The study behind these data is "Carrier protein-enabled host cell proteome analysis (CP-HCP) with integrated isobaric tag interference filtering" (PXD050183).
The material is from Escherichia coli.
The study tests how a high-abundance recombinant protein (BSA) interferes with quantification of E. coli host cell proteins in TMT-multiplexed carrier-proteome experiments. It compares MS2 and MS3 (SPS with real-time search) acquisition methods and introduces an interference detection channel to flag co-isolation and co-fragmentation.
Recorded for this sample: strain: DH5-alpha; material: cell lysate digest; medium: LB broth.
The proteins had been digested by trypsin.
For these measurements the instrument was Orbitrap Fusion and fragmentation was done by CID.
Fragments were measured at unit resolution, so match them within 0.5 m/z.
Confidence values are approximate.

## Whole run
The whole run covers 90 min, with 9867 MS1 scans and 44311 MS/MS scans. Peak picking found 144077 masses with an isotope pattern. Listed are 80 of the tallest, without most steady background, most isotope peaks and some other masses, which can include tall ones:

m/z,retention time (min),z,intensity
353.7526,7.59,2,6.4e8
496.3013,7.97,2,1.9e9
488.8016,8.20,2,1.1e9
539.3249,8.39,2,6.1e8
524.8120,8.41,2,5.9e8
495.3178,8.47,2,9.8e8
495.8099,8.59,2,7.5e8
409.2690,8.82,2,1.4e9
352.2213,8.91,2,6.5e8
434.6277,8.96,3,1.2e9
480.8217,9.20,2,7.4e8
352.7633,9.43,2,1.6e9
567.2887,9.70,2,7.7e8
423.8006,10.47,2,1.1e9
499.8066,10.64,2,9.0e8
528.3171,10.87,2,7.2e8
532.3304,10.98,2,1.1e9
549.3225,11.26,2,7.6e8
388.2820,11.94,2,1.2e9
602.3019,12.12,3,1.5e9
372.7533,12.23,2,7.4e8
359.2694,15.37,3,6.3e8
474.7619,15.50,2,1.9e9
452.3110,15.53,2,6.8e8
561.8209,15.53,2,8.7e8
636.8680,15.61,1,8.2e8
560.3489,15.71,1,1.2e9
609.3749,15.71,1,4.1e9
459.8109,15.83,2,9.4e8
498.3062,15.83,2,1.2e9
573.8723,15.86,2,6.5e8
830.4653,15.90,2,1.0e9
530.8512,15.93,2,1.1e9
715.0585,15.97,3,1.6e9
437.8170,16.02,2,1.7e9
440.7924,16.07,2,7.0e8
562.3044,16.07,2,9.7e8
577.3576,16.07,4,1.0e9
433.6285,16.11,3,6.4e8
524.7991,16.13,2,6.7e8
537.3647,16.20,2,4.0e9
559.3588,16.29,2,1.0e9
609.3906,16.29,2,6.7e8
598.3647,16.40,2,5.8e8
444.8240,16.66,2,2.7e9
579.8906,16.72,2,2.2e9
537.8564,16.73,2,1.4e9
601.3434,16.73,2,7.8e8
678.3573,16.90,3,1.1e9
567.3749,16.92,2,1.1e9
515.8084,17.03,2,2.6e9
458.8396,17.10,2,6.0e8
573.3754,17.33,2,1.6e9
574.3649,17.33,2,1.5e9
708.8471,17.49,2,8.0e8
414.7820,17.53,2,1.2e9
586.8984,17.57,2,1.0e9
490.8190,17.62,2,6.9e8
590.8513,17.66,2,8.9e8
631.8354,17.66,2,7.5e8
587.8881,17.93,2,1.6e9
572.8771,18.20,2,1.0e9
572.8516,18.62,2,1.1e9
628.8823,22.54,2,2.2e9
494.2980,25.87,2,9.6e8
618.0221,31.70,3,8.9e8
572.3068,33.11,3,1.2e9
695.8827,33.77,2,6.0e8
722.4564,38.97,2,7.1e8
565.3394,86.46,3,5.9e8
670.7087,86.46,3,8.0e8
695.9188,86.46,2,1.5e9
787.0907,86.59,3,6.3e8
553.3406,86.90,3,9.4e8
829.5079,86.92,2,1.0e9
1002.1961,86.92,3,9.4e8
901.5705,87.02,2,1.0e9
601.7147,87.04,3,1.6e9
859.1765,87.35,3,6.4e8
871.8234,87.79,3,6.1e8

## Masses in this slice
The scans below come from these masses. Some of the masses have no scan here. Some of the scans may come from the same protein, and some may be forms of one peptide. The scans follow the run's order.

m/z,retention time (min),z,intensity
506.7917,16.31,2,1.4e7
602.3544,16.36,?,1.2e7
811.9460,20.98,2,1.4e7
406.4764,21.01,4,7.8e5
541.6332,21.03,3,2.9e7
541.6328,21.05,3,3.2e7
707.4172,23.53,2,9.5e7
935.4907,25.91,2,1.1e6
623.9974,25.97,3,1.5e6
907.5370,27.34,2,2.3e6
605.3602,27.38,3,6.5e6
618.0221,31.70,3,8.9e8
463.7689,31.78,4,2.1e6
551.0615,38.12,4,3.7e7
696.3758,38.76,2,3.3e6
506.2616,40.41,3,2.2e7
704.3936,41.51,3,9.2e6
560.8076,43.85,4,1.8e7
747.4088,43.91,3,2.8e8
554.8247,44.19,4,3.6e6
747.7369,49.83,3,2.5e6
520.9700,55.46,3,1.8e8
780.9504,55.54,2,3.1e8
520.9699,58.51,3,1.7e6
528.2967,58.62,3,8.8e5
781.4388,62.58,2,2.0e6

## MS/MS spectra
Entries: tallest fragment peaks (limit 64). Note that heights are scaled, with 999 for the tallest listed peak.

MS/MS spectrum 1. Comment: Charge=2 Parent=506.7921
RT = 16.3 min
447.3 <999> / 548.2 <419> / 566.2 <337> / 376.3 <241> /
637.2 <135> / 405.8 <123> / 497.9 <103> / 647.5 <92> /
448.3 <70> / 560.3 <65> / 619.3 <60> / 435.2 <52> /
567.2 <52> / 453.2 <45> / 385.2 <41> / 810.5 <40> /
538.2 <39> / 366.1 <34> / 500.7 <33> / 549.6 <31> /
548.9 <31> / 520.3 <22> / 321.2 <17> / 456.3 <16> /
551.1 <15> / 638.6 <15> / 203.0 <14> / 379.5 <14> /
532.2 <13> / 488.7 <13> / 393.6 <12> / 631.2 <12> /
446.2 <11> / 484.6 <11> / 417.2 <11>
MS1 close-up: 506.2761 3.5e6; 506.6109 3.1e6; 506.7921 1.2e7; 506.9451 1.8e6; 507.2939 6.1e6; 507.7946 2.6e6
Candidates:
#1 AMYSIAK[TMT6plex], probability 99%
Identified fragments: 366.1 b3; 376.3 y1; 405.8 y5(2+); 435.2 b4-H2O; 447.3 y2; 448.3 y2+i; 453.2 b4; 497.9 precursor-H2O(2+); 538.2 a5; 548.2 b5-H2O; 560.3 y3; 566.2 b5; 567.2 b5+i; 619.3 b6-H2O; 637.2 b6; 647.5 y4; 810.5 y5

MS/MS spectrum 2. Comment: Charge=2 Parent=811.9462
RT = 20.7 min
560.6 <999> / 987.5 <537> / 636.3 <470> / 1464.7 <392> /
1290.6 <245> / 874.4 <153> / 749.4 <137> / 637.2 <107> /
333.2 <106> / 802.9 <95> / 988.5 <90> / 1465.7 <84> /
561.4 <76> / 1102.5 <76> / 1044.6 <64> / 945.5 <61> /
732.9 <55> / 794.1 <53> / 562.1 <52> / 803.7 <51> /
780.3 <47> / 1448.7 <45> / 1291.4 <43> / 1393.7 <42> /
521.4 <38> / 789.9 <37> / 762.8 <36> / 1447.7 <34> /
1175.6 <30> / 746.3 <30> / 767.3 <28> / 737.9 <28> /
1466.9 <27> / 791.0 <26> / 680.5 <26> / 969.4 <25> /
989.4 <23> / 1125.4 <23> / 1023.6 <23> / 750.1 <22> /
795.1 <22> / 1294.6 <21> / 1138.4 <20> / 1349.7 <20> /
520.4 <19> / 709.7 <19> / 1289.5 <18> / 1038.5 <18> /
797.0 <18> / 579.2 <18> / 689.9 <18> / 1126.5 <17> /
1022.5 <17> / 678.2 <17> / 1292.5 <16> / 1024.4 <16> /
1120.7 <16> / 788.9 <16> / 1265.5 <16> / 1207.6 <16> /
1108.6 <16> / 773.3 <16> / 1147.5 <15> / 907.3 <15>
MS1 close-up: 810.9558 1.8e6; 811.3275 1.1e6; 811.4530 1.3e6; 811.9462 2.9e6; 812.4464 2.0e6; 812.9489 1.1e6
Candidates:
#1 K[TMT6plex]YDIPVVMDSAR, probability 98%
Identified fragments: 333.2 y3; 521.4 b2; 562.1 y5-NH3; 579.2 y5; 636.3 b3; 637.2 b3+i; 749.4 b4; 802.9 precursor-H2O(2+); 874.4 y8; 945.5 b6; 969.4 y9-H2O; 987.5 y9; 988.5 y9+i; 1044.6 b7; 1102.5 y10; 1175.6 b8; 1290.6 b9; 1291.4 b9+i; 1448.7 b11

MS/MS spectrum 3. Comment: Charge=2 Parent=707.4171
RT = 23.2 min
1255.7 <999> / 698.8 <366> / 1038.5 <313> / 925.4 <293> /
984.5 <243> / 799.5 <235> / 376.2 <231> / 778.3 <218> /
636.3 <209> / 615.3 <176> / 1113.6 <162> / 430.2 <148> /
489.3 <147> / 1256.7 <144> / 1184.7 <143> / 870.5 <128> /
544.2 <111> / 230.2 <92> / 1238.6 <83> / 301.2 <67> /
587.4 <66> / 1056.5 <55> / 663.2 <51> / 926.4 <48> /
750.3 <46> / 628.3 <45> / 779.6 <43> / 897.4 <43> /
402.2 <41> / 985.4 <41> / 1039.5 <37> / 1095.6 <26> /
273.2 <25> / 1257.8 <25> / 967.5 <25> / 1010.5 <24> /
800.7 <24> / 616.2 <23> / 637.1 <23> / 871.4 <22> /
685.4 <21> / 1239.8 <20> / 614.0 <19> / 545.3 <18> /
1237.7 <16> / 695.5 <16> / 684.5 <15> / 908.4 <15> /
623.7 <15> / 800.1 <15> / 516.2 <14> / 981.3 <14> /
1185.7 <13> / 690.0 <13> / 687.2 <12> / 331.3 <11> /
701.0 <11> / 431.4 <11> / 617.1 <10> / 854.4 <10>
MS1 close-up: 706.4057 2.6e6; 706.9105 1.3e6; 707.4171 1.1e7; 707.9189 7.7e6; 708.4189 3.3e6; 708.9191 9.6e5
Candidates:
#1 [TMT6plex]-AENAYFIK[TMT6plex], probability 99%
Identified fragments: 273.2 a1; 301.2 b1; 376.2 y1; 402.2 a2; 430.2 b2; 431.4 b2+i; 489.3 y2; 544.2 b3; 545.3 b3+i; 587.4 a4; 615.3 b4; 616.2 b4+i; 636.3 y3; 698.8 precursor-H2O(2+); 750.3 a5; 778.3 b5; 799.5 y4; 870.5 y5; 871.4 y5+i; 897.4 a6; 908.4 b6-NH3; 925.4 b6; 926.4 b6+i; 967.5 y6-NH3; 984.5 y6; 985.4 y6+i; 1010.5 a7; 1038.5 b7; 1039.5 b7+i; 1095.6 y7-H2O; 1113.6 y7

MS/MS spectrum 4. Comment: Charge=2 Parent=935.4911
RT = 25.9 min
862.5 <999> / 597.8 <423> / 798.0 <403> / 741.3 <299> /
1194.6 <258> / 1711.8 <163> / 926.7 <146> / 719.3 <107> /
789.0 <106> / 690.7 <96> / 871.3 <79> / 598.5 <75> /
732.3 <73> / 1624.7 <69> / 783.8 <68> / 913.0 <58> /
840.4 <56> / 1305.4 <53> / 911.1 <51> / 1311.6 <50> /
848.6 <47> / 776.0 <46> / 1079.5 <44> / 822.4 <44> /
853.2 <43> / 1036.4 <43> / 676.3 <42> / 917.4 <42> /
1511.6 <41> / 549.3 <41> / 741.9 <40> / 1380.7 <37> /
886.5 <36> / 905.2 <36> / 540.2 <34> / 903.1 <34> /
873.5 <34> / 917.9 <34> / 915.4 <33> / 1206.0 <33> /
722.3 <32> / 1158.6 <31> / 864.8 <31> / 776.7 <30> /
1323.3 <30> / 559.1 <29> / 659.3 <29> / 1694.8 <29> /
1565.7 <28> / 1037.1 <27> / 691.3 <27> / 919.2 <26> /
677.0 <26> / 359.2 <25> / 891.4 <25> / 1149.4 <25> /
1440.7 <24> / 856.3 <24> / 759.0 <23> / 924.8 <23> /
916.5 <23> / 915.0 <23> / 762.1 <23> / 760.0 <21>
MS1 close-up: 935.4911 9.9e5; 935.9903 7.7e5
Candidates:
#1 [TMT6plex]-EAEYK[TMT6plex]DWTIEQ, probability 99%
Identified fragments: 359.2 b1; 559.1 b3; 597.8 b6(2+); 659.3 y5-NH3; 676.3 y5; 690.7 b7(2+); 722.3 b4; 741.3 b8(2+); 789.0 b9-H2O(2+); 798.0 b9(2+); 862.5 b10(2+); 926.7 precursor-H2O(2+); 1079.5 b5; 1194.6 b6; 1311.6 y8; 1380.7 b7; 1440.7 y9; 1511.6 y10

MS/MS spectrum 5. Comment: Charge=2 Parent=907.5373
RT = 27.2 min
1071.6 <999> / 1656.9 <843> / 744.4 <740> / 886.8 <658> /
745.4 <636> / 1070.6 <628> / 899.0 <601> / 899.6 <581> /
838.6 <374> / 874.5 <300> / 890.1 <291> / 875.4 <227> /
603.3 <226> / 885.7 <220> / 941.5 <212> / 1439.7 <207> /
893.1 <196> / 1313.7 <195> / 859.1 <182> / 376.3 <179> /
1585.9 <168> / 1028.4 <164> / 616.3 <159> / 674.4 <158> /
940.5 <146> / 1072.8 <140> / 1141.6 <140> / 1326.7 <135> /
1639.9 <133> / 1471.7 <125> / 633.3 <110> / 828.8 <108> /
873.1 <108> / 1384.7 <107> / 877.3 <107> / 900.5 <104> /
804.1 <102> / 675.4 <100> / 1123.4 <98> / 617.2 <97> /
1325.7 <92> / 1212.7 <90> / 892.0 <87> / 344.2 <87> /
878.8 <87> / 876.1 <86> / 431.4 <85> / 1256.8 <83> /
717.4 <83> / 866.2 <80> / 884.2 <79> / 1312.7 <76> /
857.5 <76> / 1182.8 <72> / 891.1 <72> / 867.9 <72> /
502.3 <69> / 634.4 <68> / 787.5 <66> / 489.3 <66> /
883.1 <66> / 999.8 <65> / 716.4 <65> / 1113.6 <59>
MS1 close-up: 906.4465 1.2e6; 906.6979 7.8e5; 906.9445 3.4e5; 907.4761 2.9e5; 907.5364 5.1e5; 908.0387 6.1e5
Candidates:
#1 [TMT6plex]-NSAGGQPVSLANLK[TMT6plex], probability 99%
Identified fragments: 344.2 b1; 376.3 y1; 489.3 y2; 502.3 b3; 603.3 y3; 616.3 b5; 674.4 y4; 716.4 a6; 744.4 b6; 787.5 y5; 857.5 y6-NH3; 874.5 y6; 940.5 b8; 1070.6 y8; 1312.7 y11; 1325.7 b12

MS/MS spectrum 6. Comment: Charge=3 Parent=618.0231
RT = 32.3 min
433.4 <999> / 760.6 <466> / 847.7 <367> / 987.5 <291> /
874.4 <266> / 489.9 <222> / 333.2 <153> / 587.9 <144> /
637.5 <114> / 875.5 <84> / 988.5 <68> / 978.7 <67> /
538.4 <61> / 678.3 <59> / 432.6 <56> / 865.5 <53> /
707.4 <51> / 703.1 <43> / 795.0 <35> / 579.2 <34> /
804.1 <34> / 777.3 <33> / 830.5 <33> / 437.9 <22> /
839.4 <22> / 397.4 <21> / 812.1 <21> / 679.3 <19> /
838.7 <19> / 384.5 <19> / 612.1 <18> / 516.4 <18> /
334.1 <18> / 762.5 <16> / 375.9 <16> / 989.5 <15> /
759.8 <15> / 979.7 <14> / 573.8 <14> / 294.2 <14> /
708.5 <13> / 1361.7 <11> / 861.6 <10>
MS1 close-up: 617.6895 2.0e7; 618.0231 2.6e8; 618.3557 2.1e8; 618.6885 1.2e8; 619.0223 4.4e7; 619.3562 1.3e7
Compared with scan 2, the neutral mass is about 229.17 Da heavier. The peaks in common include that scan's y3, y5, y8 and y9. Moved by the same mass: that scan's b3 to 865.5, b4 to 978.7.
Candidates:
#1 [TMT6plex]-K[TMT6plex]YDIPVVMDSAR, probability 99%
Identified fragments: 333.2 y3; 433.4 b3(2+); 437.9 y8(2+); 489.9 b4(2+); 538.4 b5(2+); 579.2 y5; 587.9 b6(2+); 637.5 b7(2+); 678.3 y6; 679.3 y6+i; 703.1 b8(2+); 760.6 b9(2+); 777.3 y7; 795.0 b10-H2O(2+); 804.1 b10(2+); 830.5 b11-H2O(2+); 839.4 b11(2+); 865.5 b3; 874.4 y8; 875.5 y8+i; 978.7 b4; 979.7 b4+i; 987.5 y9; 988.5 y9+i

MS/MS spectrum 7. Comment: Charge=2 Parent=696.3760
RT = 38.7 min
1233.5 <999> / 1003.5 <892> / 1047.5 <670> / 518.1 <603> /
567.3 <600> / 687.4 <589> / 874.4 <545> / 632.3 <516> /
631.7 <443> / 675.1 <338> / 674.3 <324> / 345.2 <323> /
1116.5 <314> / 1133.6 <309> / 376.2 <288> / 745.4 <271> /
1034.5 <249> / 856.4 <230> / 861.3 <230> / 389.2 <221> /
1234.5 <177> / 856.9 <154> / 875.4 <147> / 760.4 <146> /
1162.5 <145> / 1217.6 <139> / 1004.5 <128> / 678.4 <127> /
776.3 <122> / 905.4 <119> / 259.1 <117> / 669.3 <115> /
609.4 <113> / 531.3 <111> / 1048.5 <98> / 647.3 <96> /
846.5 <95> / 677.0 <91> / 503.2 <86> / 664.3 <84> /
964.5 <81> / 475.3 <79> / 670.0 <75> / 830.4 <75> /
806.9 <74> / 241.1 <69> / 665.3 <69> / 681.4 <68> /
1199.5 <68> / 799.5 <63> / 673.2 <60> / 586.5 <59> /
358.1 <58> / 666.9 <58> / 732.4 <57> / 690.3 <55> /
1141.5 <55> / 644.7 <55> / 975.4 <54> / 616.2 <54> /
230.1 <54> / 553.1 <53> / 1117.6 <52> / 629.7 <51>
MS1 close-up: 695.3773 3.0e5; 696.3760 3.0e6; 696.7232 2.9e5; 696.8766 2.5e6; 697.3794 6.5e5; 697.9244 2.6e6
Candidates:
#1 [TMT6plex]-DWTIEQ[Deamidated]ITR, probability 99%
Identified fragments: 259.1 y2-NH3; 345.2 b1; 389.2 y3; 503.2 a2; 518.1 y4; 531.3 b2; 632.3 b3; 647.3 y5; 687.4 precursor-H2O(2+); 745.4 b4; 760.4 y6; 856.4 b5-H2O; 861.3 y7; 874.4 b5; 875.4 b5+i; 975.4 a6; 1003.5 b6; 1004.5 b6+i; 1047.5 y8; 1048.5 y8+i; 1116.5 b7; 1117.6 b7+i; 1199.5 b8-H2O; 1217.6 b8

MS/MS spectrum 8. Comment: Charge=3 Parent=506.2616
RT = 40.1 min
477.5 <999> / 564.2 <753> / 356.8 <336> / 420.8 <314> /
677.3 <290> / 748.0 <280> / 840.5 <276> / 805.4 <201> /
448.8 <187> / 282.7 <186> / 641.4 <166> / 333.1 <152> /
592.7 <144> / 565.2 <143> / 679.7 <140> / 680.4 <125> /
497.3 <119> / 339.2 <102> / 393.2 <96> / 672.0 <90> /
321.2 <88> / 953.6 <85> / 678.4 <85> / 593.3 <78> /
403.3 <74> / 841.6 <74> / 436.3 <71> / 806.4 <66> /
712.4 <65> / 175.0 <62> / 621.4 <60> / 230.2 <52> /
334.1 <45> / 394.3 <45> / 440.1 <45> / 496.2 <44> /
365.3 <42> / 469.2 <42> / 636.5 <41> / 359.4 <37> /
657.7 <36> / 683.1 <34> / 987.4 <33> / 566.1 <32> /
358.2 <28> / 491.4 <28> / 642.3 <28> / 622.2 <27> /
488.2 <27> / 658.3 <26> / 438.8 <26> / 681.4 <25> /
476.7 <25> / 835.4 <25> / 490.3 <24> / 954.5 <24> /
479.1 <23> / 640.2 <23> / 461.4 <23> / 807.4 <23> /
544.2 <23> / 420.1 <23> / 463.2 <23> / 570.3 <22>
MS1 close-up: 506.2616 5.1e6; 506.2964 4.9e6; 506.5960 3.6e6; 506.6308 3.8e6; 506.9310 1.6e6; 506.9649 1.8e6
Candidates: unassigned

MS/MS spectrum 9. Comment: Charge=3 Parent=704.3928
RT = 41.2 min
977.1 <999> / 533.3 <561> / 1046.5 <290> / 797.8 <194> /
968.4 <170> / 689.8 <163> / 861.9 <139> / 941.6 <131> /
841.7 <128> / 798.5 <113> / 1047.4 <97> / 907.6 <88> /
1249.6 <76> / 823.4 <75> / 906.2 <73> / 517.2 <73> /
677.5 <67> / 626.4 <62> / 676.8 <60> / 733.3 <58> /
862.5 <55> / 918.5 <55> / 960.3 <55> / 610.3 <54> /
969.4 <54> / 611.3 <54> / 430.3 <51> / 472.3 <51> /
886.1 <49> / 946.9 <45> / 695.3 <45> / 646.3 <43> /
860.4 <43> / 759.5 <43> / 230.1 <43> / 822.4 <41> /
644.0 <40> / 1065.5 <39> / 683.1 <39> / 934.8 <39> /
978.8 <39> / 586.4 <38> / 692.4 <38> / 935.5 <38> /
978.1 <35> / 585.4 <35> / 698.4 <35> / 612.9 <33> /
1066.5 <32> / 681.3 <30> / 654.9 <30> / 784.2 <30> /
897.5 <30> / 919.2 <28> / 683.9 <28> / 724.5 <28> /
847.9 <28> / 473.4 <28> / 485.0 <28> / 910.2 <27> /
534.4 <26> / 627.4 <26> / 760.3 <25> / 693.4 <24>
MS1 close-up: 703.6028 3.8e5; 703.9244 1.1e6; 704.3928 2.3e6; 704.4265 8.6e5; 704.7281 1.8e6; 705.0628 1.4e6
Candidates:
#1 [TMT6plex]-AEYK[TMT6plex]DWTIEQITR, probability 99%
Identified fragments: 430.3 b2; 517.2 y4; 533.3 b5(2+); 626.4 b6(2+); 646.3 y5; 759.5 y6; 797.8 b9(2+); 841.7 y11(2+); 860.4 y7; 861.9 b10(2+); 906.2 y12(2+); 918.5 b11(2+); 1046.5 y8; 1047.4 y8+i; 1065.5 b5; 1066.5 b5+i

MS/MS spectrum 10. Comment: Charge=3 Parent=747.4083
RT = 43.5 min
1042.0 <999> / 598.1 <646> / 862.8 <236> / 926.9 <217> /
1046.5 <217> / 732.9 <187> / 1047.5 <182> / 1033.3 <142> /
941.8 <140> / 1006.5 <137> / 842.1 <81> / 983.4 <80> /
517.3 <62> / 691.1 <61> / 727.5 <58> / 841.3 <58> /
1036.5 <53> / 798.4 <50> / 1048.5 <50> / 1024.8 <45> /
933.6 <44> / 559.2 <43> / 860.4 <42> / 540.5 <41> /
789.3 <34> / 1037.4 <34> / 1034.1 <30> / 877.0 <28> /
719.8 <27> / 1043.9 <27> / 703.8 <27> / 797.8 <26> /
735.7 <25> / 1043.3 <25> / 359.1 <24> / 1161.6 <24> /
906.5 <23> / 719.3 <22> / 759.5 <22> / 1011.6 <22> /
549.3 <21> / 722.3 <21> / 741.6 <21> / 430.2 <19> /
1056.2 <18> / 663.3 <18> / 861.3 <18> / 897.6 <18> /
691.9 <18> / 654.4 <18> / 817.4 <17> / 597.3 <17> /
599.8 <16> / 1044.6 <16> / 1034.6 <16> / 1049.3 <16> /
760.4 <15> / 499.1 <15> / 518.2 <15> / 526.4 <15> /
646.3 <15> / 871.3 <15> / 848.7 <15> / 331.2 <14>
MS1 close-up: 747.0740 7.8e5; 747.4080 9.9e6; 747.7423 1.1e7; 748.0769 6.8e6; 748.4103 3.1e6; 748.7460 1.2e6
Against scan 9, the neutral mass is about 129.05 Da heavier. Shared peaks include scan 9's y4, y6, y7, y8 and y11(2+). Shifted by that mass, divided by the ion's charge: that scan's b2 to 559.2 (b3 here), b5(2+) to 598.1 (b6(2+) here), b6(2+) to 691.1 (b7(2+) here), b9(2+) to 862.8 (b10(2+) here), b10(2+) to 926.9 (b11(2+) here).
Candidates:
#1 [TMT6plex]-EAEYK[TMT6plex]DWTIEQITR, probability 99%
Identified fragments: 359.1 b1; 517.3 y4; 518.2 y4+i; 540.5 b5(2+); 559.2 b3; 598.1 b6(2+); 691.1 b7(2+); 722.3 b4; 759.5 y6; 797.8 b9(2+); 841.3 y11(2+); 860.4 y7; 861.3 y7+i; 862.8 b10(2+); 926.9 b11(2+); 941.8 y13(2+); 983.4 b12(2+); 1033.3 b13(2+); 1046.5 y8; 1047.5 y8+i; 1161.6 y9

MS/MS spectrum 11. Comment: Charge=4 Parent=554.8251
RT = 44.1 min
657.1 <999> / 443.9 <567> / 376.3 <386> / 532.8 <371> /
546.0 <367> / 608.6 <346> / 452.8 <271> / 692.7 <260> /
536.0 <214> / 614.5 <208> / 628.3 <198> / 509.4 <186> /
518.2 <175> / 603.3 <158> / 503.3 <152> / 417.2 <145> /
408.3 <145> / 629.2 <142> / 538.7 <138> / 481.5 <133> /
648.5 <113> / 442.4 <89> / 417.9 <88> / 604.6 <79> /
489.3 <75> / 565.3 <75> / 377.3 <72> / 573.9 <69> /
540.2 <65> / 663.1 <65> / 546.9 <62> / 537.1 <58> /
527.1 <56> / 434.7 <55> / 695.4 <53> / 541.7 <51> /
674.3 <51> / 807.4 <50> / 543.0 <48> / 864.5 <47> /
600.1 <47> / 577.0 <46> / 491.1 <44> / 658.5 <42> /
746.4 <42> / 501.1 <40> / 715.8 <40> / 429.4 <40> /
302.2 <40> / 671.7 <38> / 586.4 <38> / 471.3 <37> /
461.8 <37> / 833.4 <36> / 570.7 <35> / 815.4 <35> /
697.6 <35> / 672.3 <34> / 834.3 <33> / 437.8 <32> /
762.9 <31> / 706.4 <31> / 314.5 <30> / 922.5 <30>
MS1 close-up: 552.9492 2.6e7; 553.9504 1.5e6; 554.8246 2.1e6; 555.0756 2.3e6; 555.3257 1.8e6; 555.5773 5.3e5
Against scan 5, this peptide measures about 402.21 Da heavier. Shared peaks include scan 5's y1, y2, y3 and y4. Shifted by that mass: scan 5's b1 to 746.4 (b5 here).
Candidates:
#1 [TMT6plex]-TITSNSAGGQPVSLANLK[TMT6plex], probability 99%
Identified fragments: 376.3 y1; 377.3 y1+i; 417.2 b6(2+); 452.8 b7(2+); 481.5 b8(2+); 489.3 y2; 536.0 y8(2+); 603.3 y3; 628.3 y10(2+); 657.1 y11(2+); 674.3 y4; 692.7 y12(2+); 746.4 b5; 815.4 b6-H2O; 833.4 b6

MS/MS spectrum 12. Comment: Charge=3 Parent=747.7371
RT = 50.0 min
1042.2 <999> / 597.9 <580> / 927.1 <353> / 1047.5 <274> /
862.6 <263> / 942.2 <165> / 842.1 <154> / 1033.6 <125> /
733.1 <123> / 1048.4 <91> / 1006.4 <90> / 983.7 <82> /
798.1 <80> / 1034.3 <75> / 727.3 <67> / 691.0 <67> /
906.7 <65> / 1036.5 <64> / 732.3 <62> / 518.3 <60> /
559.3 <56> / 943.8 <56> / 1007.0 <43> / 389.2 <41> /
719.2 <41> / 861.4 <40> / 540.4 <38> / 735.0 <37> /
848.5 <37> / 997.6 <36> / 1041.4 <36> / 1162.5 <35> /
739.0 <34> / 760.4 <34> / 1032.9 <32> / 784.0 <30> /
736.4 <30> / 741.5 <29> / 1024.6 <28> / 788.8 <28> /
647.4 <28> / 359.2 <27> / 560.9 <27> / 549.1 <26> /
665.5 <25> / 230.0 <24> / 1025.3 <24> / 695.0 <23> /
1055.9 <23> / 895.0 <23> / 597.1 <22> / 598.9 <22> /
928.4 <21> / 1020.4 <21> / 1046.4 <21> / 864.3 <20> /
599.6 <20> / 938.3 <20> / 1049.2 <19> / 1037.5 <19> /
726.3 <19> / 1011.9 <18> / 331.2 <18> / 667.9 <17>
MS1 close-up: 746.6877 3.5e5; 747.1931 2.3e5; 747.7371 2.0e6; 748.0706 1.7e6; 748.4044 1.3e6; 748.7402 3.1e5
Relative to scan 10, the neutral mass is about 0.99 Da heavier. Recurring here: that scan's b3, b6(2+), b7(2+), b9(2+), b10(2+), b11(2+), b12(2+) and y13(2+).
Candidates:
#1 [TMT6plex]-EAEYK[TMT6plex]DWTIEQ[Deamidated]ITR, probability 99%
Identified fragments: 359.2 b1; 389.2 y3; 518.3 y4; 559.3 b3; 597.9 b6(2+); 647.4 y5; 691.0 b7(2+); 741.5 b8(2+); 798.1 b9(2+); 842.1 y11(2+); 861.4 y7; 862.6 b10(2+); 906.7 y12(2+); 927.1 b11(2+); 942.2 y13(2+); 983.7 b12(2+); 1047.5 y8; 1048.4 y8+i; 1162.5 y9

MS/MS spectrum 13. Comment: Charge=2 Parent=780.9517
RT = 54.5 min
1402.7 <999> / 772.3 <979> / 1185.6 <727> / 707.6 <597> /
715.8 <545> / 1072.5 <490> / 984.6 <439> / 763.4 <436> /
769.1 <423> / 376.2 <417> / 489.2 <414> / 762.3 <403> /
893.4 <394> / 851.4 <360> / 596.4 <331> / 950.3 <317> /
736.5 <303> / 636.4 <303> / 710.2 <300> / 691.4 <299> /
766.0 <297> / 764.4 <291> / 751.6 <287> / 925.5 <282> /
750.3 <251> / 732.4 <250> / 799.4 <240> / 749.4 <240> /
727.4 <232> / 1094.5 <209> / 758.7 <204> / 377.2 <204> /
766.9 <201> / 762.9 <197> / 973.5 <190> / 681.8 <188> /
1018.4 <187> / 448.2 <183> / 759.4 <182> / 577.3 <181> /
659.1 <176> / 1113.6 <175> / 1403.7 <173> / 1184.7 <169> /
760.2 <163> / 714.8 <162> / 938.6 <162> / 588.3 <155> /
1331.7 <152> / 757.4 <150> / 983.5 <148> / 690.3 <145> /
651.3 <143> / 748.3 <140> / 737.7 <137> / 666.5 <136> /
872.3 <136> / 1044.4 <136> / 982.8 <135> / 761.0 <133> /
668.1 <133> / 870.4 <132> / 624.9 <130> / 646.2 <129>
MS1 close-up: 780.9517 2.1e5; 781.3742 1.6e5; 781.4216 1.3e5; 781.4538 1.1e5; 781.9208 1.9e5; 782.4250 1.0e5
Against scan 3, the neutral mass is about 147.07 Da heavier. Recurring here: scan 3's y1, y2, y3, y4, y5, y6 and y7. Moved by the same mass: scan 3's b1 to 448.2 (b2 here), b2 to 577.3 (b3 here), b3 to 691.4 (b4 here), b4 to 762.3 (b5 here), b5 to 925.5 (b6 here).
Candidates:
#1 [TMT6plex]-FAENAYFIK[TMT6plex], probability 99%
Identified fragments: 376.2 y1; 377.2 b1; 448.2 b2; 489.2 y2; 577.3 b3; 636.4 y3; 691.4 b4; 762.3 b5; 772.3 precursor-H2O(2+); 799.4 y4; 870.4 y5; 925.5 b6; 984.6 y6; 1072.5 b7; 1113.6 y7; 1184.7 y8; 1185.6 b8

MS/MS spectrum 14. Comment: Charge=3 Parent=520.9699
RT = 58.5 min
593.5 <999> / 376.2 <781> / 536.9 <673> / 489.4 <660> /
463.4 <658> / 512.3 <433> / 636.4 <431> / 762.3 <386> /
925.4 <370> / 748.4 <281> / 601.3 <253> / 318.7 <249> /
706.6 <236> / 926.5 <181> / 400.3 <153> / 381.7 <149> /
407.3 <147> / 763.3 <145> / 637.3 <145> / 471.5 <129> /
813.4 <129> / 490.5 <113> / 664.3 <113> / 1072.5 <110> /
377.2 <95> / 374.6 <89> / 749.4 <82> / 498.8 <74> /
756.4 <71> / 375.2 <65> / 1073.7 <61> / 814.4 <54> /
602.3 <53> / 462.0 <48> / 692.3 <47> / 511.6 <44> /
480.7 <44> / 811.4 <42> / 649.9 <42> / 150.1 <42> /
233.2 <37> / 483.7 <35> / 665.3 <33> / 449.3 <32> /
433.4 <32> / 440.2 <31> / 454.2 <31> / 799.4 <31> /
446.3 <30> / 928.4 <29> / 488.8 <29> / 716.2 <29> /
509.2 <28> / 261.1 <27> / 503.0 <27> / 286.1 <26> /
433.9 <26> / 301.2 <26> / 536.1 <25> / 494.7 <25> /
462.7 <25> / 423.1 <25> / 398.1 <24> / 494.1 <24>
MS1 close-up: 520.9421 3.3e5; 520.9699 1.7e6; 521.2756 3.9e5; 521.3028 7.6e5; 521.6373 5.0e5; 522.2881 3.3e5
The same neutral mass as scan 13, in a different charge state, but 4 min later. The peaks in common include scan 13's b5, b6, b7, y1, y2, y3 and y4.
Candidates:
#1 [TMT6plex]-FAENAYFIK[TMT6plex], probability 99%
Identified fragments: 318.7 y3(2+); 376.2 y1; 381.7 b5(2+); 400.3 y4(2+); 454.2 b6-H2O(2+); 463.4 b6(2+); 489.4 y2; 490.5 y2+i; 536.9 b7(2+); 593.5 b8(2+); 636.4 y3; 637.3 y3+i; 762.3 b5; 763.3 b5+i; 799.4 y4; 925.4 b6; 926.5 b6+i; 1072.5 b7; 1073.7 b7+i

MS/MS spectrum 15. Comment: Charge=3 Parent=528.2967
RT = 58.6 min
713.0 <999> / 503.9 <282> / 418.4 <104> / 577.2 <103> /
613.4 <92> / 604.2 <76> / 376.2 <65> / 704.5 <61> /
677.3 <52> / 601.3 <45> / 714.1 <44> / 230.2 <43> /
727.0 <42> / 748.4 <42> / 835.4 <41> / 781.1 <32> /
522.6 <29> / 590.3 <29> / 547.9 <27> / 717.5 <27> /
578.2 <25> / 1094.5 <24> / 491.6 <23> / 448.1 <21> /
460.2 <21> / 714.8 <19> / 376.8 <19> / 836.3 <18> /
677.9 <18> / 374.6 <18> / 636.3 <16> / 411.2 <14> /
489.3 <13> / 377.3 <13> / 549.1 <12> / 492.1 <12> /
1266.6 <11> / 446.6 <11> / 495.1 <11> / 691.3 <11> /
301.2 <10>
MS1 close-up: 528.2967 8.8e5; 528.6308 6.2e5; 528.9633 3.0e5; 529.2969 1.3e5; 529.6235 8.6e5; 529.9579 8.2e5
Candidates: not identified

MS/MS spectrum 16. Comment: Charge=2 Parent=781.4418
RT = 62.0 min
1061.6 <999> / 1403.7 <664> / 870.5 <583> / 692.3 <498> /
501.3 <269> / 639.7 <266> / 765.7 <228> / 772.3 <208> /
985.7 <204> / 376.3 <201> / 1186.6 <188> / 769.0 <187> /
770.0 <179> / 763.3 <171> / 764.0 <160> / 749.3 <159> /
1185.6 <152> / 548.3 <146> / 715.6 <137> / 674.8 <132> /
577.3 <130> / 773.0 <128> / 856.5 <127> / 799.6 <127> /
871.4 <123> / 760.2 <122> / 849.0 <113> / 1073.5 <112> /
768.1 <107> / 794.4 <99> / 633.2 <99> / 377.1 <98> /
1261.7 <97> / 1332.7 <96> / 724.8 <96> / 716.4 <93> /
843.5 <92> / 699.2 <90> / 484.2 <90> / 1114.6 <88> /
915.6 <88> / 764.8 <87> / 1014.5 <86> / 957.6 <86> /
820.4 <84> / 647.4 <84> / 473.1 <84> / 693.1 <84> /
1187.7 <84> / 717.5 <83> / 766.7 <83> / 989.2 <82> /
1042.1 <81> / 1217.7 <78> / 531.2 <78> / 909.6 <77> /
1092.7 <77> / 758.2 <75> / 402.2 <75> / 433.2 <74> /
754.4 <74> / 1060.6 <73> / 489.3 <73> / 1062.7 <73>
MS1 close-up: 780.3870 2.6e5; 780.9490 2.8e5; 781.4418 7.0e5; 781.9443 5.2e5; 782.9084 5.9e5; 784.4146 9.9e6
Against scan 13, this peptide measures about 0.98 Da heavier. Shared peaks include that scan's b3, y1, y2, y4 and y5.
Candidates:
#1 [TMT6plex]-FAEN[Deamidated]AYFIK[TMT6plex], probability 99%
Identified fragments: 376.3 y1; 489.3 y2; 577.3 b3; 692.3 b4; 763.3 b5; 772.3 precursor-H2O(2+); 799.6 y4; 870.5 y5; 871.4 y5+i; 909.6 b6-NH3; 985.7 y6; 1073.5 b7; 1114.6 y7; 1185.6 y8; 1186.6 b8; 1187.7 b8+i

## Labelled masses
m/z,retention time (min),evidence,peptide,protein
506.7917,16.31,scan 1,AMYSIAK[TMT6plex],tnaA
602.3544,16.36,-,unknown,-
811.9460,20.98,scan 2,K[TMT6plex]YDIPVVMDSAR,tnaA
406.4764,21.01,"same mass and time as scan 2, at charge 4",K[TMT6plex]YDIPVVMDSAR,tnaA
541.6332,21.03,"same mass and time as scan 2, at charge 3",K[TMT6plex]YDIPVVMDSAR,tnaA
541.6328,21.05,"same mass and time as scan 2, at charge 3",K[TMT6plex]YDIPVVMDSAR,tnaA
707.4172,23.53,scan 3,[TMT6plex]-AENAYFIK[TMT6plex],tnaA
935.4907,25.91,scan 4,[TMT6plex]-EAEYK[TMT6plex]DWTIEQ,tnaA
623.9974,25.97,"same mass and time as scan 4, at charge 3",[TMT6plex]-EAEYK[TMT6plex]DWTIEQ,tnaA
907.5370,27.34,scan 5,[TMT6plex]-NSAGGQPVSLANLK[TMT6plex],tnaA
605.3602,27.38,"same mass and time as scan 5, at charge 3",[TMT6plex]-NSAGGQPVSLANLK[TMT6plex],tnaA
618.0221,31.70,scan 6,[TMT6plex]-K[TMT6plex]YDIPVVMDSAR,tnaA
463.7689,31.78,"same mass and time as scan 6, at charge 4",[TMT6plex]-K[TMT6plex]YDIPVVMDSAR,tnaA
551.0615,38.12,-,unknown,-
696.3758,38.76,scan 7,[TMT6plex]-DWTIEQ[Deamidated]ITR,tnaA
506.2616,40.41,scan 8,unknown,-
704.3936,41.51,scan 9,[TMT6plex]-AEYK[TMT6plex]DWTIEQITR,tnaA
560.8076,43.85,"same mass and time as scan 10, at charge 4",[TMT6plex]-EAEYK[TMT6plex]DWTIEQITR,tnaA
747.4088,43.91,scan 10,[TMT6plex]-EAEYK[TMT6plex]DWTIEQITR,tnaA
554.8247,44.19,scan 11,[TMT6plex]-TITSNSAGGQPVSLANLK[TMT6plex],tnaA
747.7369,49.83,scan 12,[TMT6plex]-EAEYK[TMT6plex]DWTIEQ[Deamidated]ITR,tnaA
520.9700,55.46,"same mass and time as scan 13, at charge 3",[TMT6plex]-FAENAYFIK[TMT6plex],tnaA
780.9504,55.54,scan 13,[TMT6plex]-FAENAYFIK[TMT6plex],tnaA
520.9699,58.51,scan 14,[TMT6plex]-FAENAYFIK[TMT6plex],tnaA
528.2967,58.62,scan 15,unknown,-
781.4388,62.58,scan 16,[TMT6plex]-FAEN[Deamidated]AYFIK[TMT6plex],tnaA

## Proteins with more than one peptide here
- Scans 1, 2, 3, 4, 5, 6, 7, 9, 10, 11, 12, 13, 14 and 16: 10 peptides of Tryptophanase (tnaA, P0A853). These scans cover residues 194-239 and 242-255 of its 471 residues.